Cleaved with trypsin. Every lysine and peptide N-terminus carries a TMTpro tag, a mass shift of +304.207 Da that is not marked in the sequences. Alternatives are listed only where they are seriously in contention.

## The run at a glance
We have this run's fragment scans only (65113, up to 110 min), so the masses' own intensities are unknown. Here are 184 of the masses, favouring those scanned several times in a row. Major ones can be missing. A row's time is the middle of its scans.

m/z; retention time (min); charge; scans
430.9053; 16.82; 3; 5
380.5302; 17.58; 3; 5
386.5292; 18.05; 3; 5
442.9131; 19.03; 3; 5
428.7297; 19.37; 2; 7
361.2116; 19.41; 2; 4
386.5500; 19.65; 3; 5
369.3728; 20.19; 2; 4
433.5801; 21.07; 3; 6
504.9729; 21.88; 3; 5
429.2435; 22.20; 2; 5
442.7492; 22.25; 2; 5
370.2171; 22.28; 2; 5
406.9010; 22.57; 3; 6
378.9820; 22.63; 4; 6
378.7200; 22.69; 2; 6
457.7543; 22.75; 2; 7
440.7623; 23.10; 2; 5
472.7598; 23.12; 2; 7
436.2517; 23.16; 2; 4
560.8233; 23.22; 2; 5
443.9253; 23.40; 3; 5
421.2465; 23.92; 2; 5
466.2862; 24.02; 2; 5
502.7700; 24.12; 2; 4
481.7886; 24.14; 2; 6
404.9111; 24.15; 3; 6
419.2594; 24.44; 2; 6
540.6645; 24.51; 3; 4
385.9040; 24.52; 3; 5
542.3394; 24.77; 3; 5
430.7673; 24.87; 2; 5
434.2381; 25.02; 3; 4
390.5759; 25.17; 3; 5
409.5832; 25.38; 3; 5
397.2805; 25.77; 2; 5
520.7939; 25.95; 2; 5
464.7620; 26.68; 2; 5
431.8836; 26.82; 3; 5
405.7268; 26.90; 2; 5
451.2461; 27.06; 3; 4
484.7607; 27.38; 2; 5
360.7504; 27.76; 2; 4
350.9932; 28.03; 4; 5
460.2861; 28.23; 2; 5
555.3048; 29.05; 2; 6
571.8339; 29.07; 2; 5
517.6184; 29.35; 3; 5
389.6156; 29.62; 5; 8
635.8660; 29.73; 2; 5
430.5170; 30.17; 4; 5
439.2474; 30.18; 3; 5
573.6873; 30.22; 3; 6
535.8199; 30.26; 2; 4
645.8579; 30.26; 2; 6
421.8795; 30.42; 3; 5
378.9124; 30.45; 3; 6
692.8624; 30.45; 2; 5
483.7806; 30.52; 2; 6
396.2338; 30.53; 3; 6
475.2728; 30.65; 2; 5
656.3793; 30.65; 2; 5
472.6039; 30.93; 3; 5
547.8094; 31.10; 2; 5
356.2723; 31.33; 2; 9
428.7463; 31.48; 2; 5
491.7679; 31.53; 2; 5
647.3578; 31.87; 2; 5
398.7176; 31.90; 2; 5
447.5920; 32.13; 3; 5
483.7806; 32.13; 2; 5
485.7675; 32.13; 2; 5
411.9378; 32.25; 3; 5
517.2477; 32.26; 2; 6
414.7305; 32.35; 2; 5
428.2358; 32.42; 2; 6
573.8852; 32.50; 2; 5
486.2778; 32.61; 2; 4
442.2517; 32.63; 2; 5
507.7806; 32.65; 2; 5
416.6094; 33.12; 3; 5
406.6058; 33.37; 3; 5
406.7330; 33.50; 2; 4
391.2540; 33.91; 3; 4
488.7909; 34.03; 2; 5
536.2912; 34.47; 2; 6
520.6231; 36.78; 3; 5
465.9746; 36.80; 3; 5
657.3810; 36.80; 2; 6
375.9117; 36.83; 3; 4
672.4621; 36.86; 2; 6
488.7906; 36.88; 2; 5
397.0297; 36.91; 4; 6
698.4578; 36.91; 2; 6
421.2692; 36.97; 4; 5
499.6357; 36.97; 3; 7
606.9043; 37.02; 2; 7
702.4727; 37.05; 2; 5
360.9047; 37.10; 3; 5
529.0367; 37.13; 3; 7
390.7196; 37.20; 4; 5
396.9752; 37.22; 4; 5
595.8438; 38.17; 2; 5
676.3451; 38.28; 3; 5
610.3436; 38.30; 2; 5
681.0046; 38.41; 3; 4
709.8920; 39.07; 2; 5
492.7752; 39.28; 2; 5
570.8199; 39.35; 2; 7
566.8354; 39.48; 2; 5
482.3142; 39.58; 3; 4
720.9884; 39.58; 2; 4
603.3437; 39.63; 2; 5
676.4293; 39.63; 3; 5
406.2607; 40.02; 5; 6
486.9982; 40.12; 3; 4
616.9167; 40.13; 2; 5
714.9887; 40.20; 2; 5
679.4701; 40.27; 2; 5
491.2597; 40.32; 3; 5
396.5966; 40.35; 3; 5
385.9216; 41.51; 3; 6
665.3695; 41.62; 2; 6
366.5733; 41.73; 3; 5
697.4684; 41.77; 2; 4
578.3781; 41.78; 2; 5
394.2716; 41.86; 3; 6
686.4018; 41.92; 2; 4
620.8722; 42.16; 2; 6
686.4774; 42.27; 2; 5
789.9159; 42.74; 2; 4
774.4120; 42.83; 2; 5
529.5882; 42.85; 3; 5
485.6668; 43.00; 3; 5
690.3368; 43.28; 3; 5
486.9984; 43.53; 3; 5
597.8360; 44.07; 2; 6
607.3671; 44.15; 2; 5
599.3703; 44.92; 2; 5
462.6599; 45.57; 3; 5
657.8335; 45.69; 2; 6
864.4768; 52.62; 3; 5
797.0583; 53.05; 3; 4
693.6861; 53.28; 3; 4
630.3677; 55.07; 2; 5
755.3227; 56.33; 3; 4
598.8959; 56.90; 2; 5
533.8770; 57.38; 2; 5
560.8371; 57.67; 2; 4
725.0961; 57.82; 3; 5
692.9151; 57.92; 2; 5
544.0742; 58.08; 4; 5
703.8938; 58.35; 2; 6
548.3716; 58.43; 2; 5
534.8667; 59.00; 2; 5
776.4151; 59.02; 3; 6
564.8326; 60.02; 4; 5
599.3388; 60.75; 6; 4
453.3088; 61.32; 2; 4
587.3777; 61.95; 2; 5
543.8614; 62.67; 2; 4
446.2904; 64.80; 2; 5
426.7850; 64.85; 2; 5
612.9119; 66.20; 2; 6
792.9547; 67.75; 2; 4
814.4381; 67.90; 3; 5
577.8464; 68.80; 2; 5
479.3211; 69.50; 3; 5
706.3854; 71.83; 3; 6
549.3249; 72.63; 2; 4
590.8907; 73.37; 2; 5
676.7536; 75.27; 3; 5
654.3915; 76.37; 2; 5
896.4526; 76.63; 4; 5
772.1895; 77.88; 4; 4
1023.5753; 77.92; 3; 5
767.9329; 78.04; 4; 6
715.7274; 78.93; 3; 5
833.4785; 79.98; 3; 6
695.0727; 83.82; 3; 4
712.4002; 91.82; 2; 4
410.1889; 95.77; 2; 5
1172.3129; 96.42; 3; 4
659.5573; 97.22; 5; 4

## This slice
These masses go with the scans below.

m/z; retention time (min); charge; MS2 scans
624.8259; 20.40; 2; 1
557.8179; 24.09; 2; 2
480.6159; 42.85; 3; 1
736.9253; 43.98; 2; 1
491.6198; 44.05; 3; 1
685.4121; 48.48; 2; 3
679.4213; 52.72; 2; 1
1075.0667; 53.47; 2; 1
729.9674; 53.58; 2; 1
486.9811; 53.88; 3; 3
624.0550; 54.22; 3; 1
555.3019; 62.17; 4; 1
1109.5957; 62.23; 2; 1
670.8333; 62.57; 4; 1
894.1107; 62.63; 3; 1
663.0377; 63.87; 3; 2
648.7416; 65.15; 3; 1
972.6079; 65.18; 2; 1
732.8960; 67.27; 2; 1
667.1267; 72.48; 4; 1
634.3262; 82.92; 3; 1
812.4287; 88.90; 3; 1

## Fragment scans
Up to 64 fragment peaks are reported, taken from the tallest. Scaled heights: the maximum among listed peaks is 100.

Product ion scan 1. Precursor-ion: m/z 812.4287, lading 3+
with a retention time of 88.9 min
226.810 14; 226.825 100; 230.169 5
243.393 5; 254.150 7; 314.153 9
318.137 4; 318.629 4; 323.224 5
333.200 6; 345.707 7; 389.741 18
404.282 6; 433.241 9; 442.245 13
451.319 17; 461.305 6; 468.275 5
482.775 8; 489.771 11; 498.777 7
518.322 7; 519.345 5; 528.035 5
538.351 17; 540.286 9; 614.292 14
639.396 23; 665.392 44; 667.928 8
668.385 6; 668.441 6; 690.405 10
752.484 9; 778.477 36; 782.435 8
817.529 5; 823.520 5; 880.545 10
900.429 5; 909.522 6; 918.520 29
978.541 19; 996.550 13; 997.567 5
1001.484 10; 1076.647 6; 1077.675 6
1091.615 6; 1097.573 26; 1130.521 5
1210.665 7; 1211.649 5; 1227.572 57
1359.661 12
Peptide candidates:
- GVGFLMSLVPETSQHQ(+0.98)LMR (prob. 55%)
- GVGFLMSLVPETSQ(+0.98)HQLMR (prob. 40%)
The fragments leave the site open.
Identified fragments, assuming the first: 900.429 y7; 1001.484 y8; 1130.521 y9; 1227.572 y10; 614.292 y10²⁺; 461.305 b2; 518.322 b3; 665.392 b4; 778.477 b5; 909.522 b6; 996.550 b7; 978.541 b7-H2O; 1091.615 b8-H2O

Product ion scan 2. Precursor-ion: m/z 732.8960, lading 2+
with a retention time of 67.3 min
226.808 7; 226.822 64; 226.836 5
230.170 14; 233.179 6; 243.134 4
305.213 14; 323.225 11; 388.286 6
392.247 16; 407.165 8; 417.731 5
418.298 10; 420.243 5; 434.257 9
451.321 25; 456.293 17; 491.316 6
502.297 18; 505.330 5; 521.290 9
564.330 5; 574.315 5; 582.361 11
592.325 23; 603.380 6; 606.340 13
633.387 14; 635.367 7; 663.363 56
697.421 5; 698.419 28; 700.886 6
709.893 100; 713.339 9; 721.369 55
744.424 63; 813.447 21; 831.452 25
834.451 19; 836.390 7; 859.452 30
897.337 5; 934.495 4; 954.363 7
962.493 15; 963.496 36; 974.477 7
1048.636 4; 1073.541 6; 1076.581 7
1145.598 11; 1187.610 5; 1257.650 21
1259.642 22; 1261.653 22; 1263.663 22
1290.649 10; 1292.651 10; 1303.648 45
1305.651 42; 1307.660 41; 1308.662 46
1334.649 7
Peptide candidates:
- SVDDLELS(+27.99)VR (prob. 75%)
- anything else (prob. 25%)
Identified fragments: 502.297 y4; 744.424 y6; 859.452 y7; 974.477 y8; 1073.541 y9; 392.247 b1; 491.316 b2; 606.340 b3; 721.369 b4; 834.451 b5; 963.496 b6; 1076.581 b7; 305.213 whole tag

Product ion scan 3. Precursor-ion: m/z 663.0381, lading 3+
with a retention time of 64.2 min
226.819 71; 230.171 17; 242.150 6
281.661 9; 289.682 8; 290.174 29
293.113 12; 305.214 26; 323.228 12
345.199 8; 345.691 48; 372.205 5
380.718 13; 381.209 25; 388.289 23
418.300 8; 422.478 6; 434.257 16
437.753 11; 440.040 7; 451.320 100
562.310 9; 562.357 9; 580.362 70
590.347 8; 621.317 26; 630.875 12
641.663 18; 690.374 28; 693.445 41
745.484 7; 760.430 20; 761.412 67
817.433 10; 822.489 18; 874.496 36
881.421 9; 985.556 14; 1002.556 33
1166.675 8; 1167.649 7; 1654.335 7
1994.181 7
Peptide candidates:
- Q(+0.98)QQALQYELEK (prob. 98%)
Identified fragments: 451.320 y1; 580.362 y2; 693.445 y3; 822.489 y4; 985.556 y5; 434.257 b1; 562.310 b2; 690.374 b3; 761.412 b4; 874.496 b5; 1002.556 b6; 562.357 y2-H2O; 242.150 LQ internal; 293.113 YE internal; 305.214 whole tag

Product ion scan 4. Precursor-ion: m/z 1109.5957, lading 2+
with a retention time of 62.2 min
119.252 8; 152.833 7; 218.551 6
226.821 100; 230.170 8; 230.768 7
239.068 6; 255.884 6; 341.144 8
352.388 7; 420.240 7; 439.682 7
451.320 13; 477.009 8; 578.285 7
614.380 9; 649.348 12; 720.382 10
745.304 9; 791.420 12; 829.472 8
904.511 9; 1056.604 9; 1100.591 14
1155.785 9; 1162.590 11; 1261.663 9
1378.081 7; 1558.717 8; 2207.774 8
Peptide candidates:
- DQTAALEEVQSQYK (prob. 99%)
Identified fragments: 451.320 y1; 614.380 y2; 829.472 y4; 1056.604 y6; 420.240 b1; 649.348 b3; 720.382 b4; 791.420 b5; 904.511 b6; 1162.590 b8; 1261.663 b9; 1100.591 precursor-H2O²⁺

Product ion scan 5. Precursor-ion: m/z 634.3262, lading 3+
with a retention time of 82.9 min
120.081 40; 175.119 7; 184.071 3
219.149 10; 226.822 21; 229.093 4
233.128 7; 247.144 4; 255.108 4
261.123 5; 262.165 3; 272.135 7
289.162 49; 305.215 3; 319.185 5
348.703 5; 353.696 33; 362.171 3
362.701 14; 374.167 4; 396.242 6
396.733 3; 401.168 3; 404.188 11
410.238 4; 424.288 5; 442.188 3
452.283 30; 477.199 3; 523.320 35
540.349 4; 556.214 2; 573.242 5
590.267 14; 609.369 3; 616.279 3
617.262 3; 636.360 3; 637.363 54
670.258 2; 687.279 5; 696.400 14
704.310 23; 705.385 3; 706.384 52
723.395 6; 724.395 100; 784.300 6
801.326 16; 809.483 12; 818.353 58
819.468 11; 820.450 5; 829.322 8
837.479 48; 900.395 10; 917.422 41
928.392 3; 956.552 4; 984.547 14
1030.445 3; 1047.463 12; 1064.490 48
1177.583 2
Peptide candidates:
- FANSLFVNNWDNR (prob. 99%)
Identified fragments: 175.119 y1; 289.162 y2; 404.188 y3; 590.267 y4; 704.310 y5; 818.353 y6; 917.422 y7; 1064.490 y8; 1177.583 y9; 452.283 b1; 523.320 b2; 637.363 b3; 724.395 b4; 837.479 b5; 984.547 b6; 272.135 y2-NH3; 573.242 y4-NH3; 687.279 y5-NH3; 801.326 y6-NH3; 401.168 y6-NH3²⁺; 900.395 y7-NH3; 1047.463 y8-NH3; 706.384 b4-H2O; 819.468 b5-H2O; 820.450 b5-NH3; 424.288 a1; 609.369 a3; 696.400 a4; 809.483 a5; 956.552 a6; 219.149 FV-CO internal; 229.093 NN internal; 247.144 FV internal; 120.081 immonium F; 305.215 whole tag

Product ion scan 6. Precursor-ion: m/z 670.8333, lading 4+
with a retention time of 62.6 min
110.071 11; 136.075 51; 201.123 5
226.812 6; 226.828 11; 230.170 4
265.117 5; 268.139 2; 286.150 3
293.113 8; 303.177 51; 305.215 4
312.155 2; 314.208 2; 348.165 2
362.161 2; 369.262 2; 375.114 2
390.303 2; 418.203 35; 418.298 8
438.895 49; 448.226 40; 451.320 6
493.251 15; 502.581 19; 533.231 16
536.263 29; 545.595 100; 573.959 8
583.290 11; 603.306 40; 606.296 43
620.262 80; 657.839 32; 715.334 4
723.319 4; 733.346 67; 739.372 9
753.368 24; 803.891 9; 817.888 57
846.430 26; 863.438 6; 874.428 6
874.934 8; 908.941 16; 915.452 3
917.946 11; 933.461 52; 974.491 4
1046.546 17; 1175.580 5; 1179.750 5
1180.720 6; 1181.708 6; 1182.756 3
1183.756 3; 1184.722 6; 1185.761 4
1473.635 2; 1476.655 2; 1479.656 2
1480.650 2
Peptide candidates:
- LSDQDREGHYEISLLSDDGAR (prob. 99%)
Identified fragments: 303.177 y3; 418.203 y4; 533.231 y5; 620.262 y6; 733.346 y7; 846.430 y8; 933.461 y9; 1046.546 y10; 1175.580 y11; 418.298 b1; 863.438 b5; 603.306 b8²⁺; 448.226 b9³⁺; 753.368 b10²⁺; 502.581 b10³⁺; 817.888 b11²⁺; 545.595 b11³⁺; 874.428 b12²⁺; 583.290 b12³⁺; 917.946 b13²⁺; 974.491 b14²⁺; 286.150 y3-NH3; 715.334 y7-H2O; 915.452 y9-H2O; 908.941 b13-H2O²⁺; 390.303 a1; 201.123 IS internal; 265.117 YE-CO internal; 293.113 YE internal; 314.208 ISL internal; 375.114 SDDG internal; 110.071 immonium H; 136.075 immonium Y; 305.215 whole tag; 874.934 b12²⁺+i

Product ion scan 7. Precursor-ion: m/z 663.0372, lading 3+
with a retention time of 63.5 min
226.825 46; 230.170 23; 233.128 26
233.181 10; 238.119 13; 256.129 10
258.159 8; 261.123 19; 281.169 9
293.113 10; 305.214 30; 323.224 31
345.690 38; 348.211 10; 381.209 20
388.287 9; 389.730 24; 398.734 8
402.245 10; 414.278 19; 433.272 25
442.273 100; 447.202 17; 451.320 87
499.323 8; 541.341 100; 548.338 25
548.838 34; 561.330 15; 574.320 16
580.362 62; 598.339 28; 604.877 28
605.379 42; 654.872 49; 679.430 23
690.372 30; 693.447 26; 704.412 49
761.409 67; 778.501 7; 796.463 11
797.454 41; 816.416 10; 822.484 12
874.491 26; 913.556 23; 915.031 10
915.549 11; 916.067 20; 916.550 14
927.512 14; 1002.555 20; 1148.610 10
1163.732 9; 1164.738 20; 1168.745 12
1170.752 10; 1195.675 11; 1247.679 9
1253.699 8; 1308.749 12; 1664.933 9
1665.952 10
The same precursor as scan 3. A modification may sit on another residue here, which would move the fragments between the two sites. Recurring here: scan 3's b3, b4, b5, b6, y1, y2, y3 and y4.
Peptide candidates:
- QQQ(+0.98)ALQYELEK (prob. 99%)
Identified fragments: 451.320 y1; 580.362 y2; 693.447 y3; 822.484 y4; 433.272 b1; 561.330 b2; 690.372 b3; 761.409 b4; 874.491 b5; 1002.555 b6; 305.214 whole tag

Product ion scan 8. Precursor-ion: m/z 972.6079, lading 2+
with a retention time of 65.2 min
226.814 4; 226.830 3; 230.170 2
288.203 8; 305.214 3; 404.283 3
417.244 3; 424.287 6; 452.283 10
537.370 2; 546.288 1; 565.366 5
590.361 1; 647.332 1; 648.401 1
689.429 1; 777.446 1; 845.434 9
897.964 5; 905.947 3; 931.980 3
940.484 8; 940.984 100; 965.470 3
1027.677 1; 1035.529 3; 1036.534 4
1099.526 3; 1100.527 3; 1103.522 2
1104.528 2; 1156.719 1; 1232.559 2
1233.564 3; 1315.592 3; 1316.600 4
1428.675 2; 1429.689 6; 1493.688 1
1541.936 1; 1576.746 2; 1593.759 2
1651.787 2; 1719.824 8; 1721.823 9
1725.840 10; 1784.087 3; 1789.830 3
Peptide candidates:
- VWVVEGSKK (prob. 90%)
Identified fragments: 1027.677 y4; 1156.719 y5; 404.283 b1; 590.361 b2; 689.429 b3; 305.214 whole tag
Likely interfering peptide: FLM(+15.99)EEEPTTEEIR (2+, m/z 972.48): 288.203 y2; 417.244 y3; 546.288 y4; 565.366 b2; 647.332 y5; 845.434 y7; 1099.526 b6; 1103.522 y9; 1232.559 y10

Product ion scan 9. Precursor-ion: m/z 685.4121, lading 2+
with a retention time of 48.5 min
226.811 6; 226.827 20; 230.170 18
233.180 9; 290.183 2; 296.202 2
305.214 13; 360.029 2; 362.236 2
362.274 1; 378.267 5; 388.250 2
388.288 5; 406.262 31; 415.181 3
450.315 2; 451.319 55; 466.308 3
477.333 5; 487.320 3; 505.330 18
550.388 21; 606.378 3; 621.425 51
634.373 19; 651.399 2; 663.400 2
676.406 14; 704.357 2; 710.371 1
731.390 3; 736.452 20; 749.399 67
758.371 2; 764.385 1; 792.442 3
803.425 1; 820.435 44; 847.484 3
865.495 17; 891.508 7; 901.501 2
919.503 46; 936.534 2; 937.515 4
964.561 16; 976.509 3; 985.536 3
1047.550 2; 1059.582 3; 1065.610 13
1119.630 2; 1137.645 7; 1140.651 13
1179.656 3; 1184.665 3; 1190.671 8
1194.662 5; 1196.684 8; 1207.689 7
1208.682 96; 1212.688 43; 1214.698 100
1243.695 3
Peptide candidates:
- TVEDAVK (prob. 99%)
Identified fragments: 451.319 y1; 550.388 y2; 621.425 y3; 736.452 y4; 865.495 y5; 964.561 y6; 406.262 b1; 505.330 b2; 634.373 b3; 749.399 b4; 820.435 b5; 919.503 b6; 847.484 y5-H2O; 487.320 b2-H2O; 731.390 b4-H2O; 901.501 b6-H2O; 378.267 a1; 477.333 a2; 606.378 a3; 792.442 a5; 891.508 a6; 676.406 precursor-H2O²⁺; 415.181 VEDA internal; 305.214 whole tag

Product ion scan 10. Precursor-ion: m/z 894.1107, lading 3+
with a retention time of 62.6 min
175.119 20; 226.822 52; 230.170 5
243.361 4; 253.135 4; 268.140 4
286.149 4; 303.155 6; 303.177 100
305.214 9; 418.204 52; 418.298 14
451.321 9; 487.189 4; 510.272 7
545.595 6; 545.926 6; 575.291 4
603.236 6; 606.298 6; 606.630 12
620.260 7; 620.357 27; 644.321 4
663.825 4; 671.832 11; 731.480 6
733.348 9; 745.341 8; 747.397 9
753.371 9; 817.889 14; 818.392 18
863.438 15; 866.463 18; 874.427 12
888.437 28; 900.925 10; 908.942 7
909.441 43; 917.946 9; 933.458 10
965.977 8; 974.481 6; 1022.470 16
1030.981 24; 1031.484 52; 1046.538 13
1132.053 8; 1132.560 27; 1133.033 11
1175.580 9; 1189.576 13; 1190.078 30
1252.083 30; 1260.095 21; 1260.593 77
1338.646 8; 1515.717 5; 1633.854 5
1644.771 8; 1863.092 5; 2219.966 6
The same neutral mass as scan 6, in a different charge state and at about the same time. The peaks in common include that scan's b14²⁺, y3, y4, y6, y7, y9, y10 and y11.
Peptide candidates:
- LSDQDREGHYEISLLSDDGAR (prob. 99%)
Identified fragments: 175.119 y1; 303.177 y3; 418.204 y4; 620.260 y6; 733.348 y7; 933.458 y9; 1046.538 y10; 1175.580 y11; 1338.646 y12; 909.441 y16²⁺; 1030.981 y18²⁺; 418.298 b1; 620.357 b3; 863.438 b5; 510.272 b6²⁺; 671.832 b9²⁺; 753.371 b10²⁺; 817.889 b11²⁺; 874.427 b12²⁺; 917.946 b13²⁺; 974.481 b14²⁺; 1132.053 b17²⁺; 1189.576 b18²⁺; 286.149 y3-NH3; 603.236 y6-NH3; 1515.717 y14-NH3; 1644.771 y15-NH3; 900.925 y16-NH3²⁺; 1022.470 y18-NH3²⁺; 908.942 b13-H2O²⁺; 965.977 b14-NH3²⁺; 888.437 precursor-NH3³⁺; 487.189 EGHY internal; 305.214 whole tag; 818.392 b11²⁺+i; 1031.484 y18²⁺+i; 1190.078 b18²⁺+i

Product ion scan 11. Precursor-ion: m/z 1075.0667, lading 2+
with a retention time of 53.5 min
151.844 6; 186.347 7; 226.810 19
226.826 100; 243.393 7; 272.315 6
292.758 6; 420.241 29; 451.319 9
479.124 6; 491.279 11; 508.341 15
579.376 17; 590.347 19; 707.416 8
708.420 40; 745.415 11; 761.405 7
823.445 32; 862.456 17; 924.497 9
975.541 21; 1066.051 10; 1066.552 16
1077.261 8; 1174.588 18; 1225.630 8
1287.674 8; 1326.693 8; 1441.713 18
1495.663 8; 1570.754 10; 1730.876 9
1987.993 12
Peptide candidates:
- DAVNGTISYTN(+0.98)EAGK (prob. 99%)
Identified fragments: 451.319 y1; 508.341 y2; 579.376 y3; 708.420 y4; 823.445 y5; 924.497 y6; 1174.588 y8; 1287.674 y9; 420.241 b1; 491.279 b2; 590.347 b3; 761.405 b5; 862.456 b6; 975.541 b7; 1225.630 b9; 1326.693 b10; 1441.713 b11; 1570.754 b12; 1066.051 precursor-H2O²⁺; 1066.552 precursor-NH3²⁺

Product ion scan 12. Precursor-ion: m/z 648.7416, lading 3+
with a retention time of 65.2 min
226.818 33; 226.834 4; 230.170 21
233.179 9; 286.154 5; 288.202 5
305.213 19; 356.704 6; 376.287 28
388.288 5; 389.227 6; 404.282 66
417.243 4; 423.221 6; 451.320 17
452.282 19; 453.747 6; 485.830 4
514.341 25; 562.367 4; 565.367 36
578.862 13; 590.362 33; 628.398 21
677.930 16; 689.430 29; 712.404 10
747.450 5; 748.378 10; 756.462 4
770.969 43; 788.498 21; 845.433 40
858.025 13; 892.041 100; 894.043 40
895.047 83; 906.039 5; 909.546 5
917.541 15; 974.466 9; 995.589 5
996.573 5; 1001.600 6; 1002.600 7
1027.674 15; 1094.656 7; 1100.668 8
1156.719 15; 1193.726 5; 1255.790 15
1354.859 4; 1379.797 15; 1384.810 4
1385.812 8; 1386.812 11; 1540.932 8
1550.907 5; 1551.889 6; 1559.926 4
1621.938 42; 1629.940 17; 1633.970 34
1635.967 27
The same neutral mass as scan 8, in a different charge state and at about the same time. Shared peaks include scan 8's b1, b2, b3, y4 and y5.
Peptide candidates:
- VWVVEGSKK (prob. 99%)
Identified fragments: 451.320 y1; 485.830 y3²⁺; 1027.674 y4; 514.341 y4²⁺; 1156.719 y5; 578.862 y5²⁺; 1255.790 y6; 628.398 y6²⁺; 1354.859 y7; 677.930 y7²⁺; 1540.932 y8; 770.969 y8²⁺; 404.282 b1; 590.362 b2; 689.430 b3; 788.498 b4; 917.541 b5; 747.450 b8²⁺; 376.287 a1; 562.367 a2; 305.213 whole tag
Likely interfering peptide: FLM(+15.99)EEEPTTEEIR (3+, m/z 648.66): 288.202 y2; 417.243 y3; 565.367 b2; 712.404 b3; 748.378 y6; 845.433 y7

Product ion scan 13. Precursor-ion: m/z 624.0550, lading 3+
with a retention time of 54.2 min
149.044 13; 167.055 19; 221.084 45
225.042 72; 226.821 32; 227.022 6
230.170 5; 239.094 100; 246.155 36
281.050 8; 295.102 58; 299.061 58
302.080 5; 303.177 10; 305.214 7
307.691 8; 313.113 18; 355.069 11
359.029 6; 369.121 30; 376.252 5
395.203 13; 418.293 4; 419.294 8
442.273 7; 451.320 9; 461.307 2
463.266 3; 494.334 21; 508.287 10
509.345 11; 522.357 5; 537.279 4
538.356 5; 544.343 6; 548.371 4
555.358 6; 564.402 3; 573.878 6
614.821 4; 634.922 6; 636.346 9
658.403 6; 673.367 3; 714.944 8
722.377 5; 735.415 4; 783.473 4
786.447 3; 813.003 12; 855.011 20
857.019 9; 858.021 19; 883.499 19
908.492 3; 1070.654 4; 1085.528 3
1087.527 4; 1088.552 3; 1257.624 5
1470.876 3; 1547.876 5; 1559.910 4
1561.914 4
Peptide candidates:
- HLKPIALAGDAR (prob. 99%)
Identified fragments: 246.155 y2; 673.367 y7; 786.447 y8; 883.499 y9; 658.403 y10²⁺; 714.944 y11²⁺; 442.273 b1; 555.358 b2; 494.334 b3²⁺; 634.922 b6²⁺; 813.003 b10²⁺; 305.214 whole tag

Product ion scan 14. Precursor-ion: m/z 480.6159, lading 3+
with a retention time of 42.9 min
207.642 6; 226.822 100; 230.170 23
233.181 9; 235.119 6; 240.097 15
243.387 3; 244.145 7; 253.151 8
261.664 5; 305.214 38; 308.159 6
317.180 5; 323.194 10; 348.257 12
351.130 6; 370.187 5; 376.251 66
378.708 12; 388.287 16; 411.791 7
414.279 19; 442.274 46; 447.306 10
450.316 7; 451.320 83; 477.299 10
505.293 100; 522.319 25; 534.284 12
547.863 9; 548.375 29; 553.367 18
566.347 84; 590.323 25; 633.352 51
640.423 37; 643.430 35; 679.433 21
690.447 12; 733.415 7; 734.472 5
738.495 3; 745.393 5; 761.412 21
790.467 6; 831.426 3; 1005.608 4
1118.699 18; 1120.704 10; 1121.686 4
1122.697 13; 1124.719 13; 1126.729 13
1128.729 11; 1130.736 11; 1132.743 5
Peptide candidates:
- AEQQLDK (prob. 99%)
Identified fragments: 451.320 y1; 566.347 y2; 679.433 y3; 376.251 b1; 505.293 b2; 633.352 b3; 761.412 b4; 790.467 y4-NH3; 348.257 a1; 477.299 a2; 733.415 a4; 305.214 whole tag

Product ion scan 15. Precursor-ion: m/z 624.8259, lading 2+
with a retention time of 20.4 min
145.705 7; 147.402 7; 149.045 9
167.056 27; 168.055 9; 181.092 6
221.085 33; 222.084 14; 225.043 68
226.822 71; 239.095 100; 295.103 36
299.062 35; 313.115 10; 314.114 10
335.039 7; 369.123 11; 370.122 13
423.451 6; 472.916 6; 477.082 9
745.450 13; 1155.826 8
Peptide candidates: no confident match

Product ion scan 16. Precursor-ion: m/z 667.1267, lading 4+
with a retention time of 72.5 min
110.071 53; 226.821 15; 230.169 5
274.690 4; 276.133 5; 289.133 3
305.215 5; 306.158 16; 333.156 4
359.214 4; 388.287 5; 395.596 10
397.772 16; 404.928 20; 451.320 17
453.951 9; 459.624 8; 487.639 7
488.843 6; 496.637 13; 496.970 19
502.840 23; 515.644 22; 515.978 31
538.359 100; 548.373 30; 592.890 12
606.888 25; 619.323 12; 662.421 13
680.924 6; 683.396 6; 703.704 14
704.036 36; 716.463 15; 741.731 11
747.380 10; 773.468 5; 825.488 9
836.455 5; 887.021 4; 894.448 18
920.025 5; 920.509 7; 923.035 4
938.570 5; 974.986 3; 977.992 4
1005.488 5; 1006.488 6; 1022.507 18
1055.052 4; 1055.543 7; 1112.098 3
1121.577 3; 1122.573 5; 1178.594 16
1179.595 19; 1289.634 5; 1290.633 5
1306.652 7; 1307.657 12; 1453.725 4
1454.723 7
Peptide candidates:
- GKPIAHFQGVQFQLAEMR (prob. 99%)
Identified fragments: 306.158 y2; 619.323 y5; 747.380 y6; 894.448 y7; 1022.507 y8; 1121.577 y9; 1178.594 y10; 1306.652 y11; 1453.725 y12; 397.772 b2²⁺; 502.840 b4²⁺; 538.359 b5²⁺; 606.888 b6²⁺; 404.928 b6³⁺; 453.951 b7³⁺; 496.637 b8³⁺; 515.644 b9³⁺; 289.133 y2-NH3; 1005.488 y8-NH3; 1289.634 y11-NH3; 276.133 FQ internal; 333.156 FQG internal; 110.071 immonium H; 305.215 whole tag; 496.970 b8³⁺+i; 515.978 b9³⁺+i; 1179.595 y10+i; 1290.633 y11-NH3+i; 1454.723 y12+i

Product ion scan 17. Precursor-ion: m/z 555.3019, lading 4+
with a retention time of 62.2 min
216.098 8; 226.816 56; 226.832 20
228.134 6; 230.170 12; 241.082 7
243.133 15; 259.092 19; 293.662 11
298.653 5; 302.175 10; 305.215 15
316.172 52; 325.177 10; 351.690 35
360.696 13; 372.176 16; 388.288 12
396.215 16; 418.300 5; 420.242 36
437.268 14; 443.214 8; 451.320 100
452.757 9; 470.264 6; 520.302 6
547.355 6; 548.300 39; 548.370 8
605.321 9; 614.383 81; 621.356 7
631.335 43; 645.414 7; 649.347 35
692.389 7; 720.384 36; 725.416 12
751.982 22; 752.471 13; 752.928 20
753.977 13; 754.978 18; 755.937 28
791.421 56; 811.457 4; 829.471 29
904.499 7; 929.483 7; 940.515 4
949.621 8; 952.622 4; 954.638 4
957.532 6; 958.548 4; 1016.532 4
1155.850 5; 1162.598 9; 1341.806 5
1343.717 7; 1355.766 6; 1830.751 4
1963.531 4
The same neutral mass as scan 4, at another charge and at about the same time. Shared peaks include scan 4's b3, b4, b5, b6, b8, y1, y2 and y4.
Peptide candidates:
- DQTAALEEVQSQYK (prob. 99%)
Identified fragments: 451.320 y1; 614.383 y2; 829.471 y4; 957.532 y5; 420.242 b1; 548.300 b2; 649.347 b3; 720.384 b4; 791.421 b5; 904.499 b6; 1162.598 b8; 725.416 y3-NH3; 811.457 y4-H2O; 470.264 y5-H2O²⁺; 631.335 b3-H2O; 520.302 a2; 621.356 a3; 692.389 a4; 216.098 QS internal; 228.134 VQ internal; 241.082 EE-H2O internal; 243.133 LE internal; 259.092 EE internal; 372.176 LEE internal; 443.214 ALEE internal; 305.215 whole tag

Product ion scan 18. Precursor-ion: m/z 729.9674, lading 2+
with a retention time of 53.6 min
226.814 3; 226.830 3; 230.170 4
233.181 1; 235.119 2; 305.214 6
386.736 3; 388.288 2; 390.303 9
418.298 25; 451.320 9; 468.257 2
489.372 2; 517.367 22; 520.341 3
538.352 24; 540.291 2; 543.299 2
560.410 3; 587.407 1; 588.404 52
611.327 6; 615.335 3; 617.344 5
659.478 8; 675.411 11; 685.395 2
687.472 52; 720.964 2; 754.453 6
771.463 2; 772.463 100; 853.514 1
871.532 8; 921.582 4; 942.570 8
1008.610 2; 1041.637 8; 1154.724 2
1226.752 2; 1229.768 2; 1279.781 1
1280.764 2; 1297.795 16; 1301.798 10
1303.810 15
Peptide candidates:
- LVAVPHSK (prob. 99%)
Identified fragments: 451.320 y1; 538.352 y2; 675.411 y3; 772.463 y4; 386.736 y4²⁺; 871.532 y5; 942.570 y6; 1041.637 y7; 418.298 b1; 517.367 b2; 588.404 b3; 687.472 b4; 921.582 b6; 1008.610 b7; 520.341 y2-H2O; 754.453 y4-H2O; 853.514 y5-H2O; 390.303 a1; 489.372 a2; 560.410 a3; 659.478 a4; 720.964 precursor-H2O²⁺; 235.119 PH internal; 305.214 whole tag

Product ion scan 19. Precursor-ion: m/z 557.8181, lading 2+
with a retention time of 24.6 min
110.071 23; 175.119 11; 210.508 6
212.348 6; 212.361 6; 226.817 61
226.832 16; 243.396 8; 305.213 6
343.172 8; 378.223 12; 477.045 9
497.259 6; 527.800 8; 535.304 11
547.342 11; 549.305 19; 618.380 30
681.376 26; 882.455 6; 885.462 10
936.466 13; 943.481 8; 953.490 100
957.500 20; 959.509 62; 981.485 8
Peptide candidates:
- EIAHANR (prob. 95%)
Identified fragments: 175.119 y1; 497.259 y4; 681.376 y6; 547.342 b2; 618.380 b3; 378.223 b4²⁺; 343.172 y3-NH3; 549.305 precursor-NH3²⁺; 110.071 immonium H; 305.213 whole tag

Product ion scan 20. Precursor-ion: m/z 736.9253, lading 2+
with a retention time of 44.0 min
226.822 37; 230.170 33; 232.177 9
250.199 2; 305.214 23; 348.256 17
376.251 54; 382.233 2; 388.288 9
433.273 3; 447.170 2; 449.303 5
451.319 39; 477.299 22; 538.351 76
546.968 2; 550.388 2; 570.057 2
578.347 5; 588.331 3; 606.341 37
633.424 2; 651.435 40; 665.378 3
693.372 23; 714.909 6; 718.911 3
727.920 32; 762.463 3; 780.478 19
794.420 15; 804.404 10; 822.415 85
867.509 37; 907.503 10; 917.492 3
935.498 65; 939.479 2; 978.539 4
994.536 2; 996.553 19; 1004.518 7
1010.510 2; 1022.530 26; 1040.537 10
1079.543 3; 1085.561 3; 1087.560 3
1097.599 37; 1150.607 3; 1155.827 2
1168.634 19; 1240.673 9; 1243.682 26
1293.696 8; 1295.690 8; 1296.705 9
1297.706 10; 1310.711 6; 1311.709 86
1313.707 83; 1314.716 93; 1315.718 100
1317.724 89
Peptide candidates:
- ATESEISK (prob. 99%)
Identified fragments: 451.319 y1; 538.351 y2; 651.435 y3; 780.478 y4; 867.509 y5; 996.553 y6; 1097.599 y7; 376.251 b1; 477.299 b2; 606.341 b3; 693.372 b4; 822.415 b5; 935.498 b6; 1022.530 b7; 633.424 y3-H2O; 762.463 y4-H2O; 382.233 y4-NH3²⁺; 978.539 y6-H2O; 588.331 b3-H2O; 804.404 b5-H2O; 917.492 b6-H2O; 1004.518 b7-H2O; 348.256 a1; 449.303 a2; 578.347 a3; 665.378 a4; 794.420 a5; 907.503 a6; 994.536 a7; 727.920 precursor-H2O²⁺; 447.170 TESE internal; 305.214 whole tag

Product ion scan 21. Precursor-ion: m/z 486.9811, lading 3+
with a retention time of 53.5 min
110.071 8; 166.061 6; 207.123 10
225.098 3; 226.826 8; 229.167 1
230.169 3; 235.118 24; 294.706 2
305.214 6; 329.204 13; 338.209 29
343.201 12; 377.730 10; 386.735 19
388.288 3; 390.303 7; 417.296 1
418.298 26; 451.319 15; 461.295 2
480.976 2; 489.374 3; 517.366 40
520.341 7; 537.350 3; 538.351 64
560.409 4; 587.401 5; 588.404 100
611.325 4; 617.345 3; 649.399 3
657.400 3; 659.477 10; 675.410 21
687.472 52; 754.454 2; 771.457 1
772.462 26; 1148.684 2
The same neutral mass as scan 18, at another charge and at about the same time. Shared peaks include scan 18's b2, b3, b4, y1, y2, y3, y4 and y4²⁺.
Peptide candidates:
- LVAVPHSK (prob. 99%)
Identified fragments: 451.319 y1; 538.351 y2; 675.410 y3; 338.209 y3²⁺; 772.462 y4; 386.735 y4²⁺; 418.298 b1; 517.366 b2; 588.404 b3; 687.472 b4; 461.295 b6²⁺; 520.341 y2-H2O; 657.400 y3-H2O; 329.204 y3-H2O²⁺; 754.454 y4-H2O; 377.730 y4-H2O²⁺; 390.303 a1; 489.374 a2; 560.409 a3; 659.477 a4; 480.976 precursor-H2O³⁺; 207.123 PH-CO internal; 225.098 HS internal; 235.118 PH internal; 110.071 immonium H; 305.214 whole tag

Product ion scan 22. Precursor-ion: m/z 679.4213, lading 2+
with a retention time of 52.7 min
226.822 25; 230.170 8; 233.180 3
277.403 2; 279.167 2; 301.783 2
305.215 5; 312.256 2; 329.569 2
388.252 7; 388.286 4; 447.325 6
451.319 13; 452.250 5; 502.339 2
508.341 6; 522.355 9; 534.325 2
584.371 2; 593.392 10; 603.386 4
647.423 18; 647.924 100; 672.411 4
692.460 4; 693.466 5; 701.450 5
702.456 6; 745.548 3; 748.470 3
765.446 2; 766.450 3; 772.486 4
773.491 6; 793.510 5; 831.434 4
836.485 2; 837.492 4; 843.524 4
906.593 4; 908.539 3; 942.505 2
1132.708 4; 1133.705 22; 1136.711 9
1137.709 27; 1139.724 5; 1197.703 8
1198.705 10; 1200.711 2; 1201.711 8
Peptide candidates:
- M(+15.99)ITVAAK (prob. 99%)
Identified fragments: 451.319 y1; 522.355 y2; 593.392 y3; 692.460 y4; 793.510 y5; 906.593 y6; 452.250 b1; 765.446 b4; 836.485 b5; 388.252 y5-H2O²⁺; 701.450 b4-CH4SO; 772.486 b5-CH4SO; 843.524 b6-CH4SO; 647.423 precursor-CH4SO²⁺; 305.215 whole tag

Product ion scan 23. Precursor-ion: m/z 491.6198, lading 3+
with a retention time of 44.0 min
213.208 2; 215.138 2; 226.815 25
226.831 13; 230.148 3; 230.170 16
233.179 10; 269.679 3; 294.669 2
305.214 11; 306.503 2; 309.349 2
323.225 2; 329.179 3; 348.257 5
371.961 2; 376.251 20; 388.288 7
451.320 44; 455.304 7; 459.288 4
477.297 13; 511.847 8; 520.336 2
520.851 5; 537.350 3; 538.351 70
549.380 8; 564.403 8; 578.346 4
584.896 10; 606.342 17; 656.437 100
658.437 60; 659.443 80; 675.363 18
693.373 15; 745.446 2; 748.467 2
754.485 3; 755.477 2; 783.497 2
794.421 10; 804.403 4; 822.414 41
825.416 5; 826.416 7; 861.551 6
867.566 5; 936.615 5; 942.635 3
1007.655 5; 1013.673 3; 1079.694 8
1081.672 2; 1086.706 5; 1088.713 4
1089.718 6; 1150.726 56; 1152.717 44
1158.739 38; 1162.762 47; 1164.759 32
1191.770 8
The same neutral mass as scan 20, in a different charge state and at about the same time. Recurring here: that scan's b1, b2, b3, b4, b5, y1 and y2.
Peptide candidates:
- ATESEISK (prob. 99%)
Identified fragments: 451.320 y1; 538.351 y2; 269.679 y2²⁺; 376.251 b1; 477.297 b2; 606.342 b3; 693.373 b4; 822.414 b5; 520.336 y2-H2O; 459.288 b2-H2O; 675.363 b4-H2O; 804.403 b5-H2O; 348.257 a1; 578.346 a3; 794.421 a5; 305.214 whole tag

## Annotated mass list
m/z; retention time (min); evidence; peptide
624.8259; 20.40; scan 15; unknown
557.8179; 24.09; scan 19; EIAHANR
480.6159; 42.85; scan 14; AEQQLDK
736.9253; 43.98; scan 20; ATESEISK
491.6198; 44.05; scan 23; ATESEISK
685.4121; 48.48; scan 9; TVEDAVK
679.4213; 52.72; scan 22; M(+15.99)ITVAAK
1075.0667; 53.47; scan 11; DAVNGTISYTN(+0.98)EAGK
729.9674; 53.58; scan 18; LVAVPHSK
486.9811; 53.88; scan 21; LVAVPHSK
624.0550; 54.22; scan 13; HLKPIALAGDAR
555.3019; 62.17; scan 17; DQTAALEEVQSQYK
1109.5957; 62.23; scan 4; DQTAALEEVQSQYK
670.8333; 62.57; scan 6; LSDQDREGHYEISLLSDDGAR
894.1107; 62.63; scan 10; LSDQDREGHYEISLLSDDGAR
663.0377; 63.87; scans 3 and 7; QQQ(+0.98)ALQYELEK
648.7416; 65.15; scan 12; VWVVEGSKK
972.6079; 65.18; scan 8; VWVVEGSKK
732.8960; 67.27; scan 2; SVDDLELS(+27.99)VR (uncertain)
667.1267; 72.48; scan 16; GKPIAHFQGVQFQLAEMR
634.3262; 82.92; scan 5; FANSLFVNNWDNR
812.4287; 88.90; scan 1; GVGFLMSLVPETSQHQ(+0.98)LMR (site uncertain)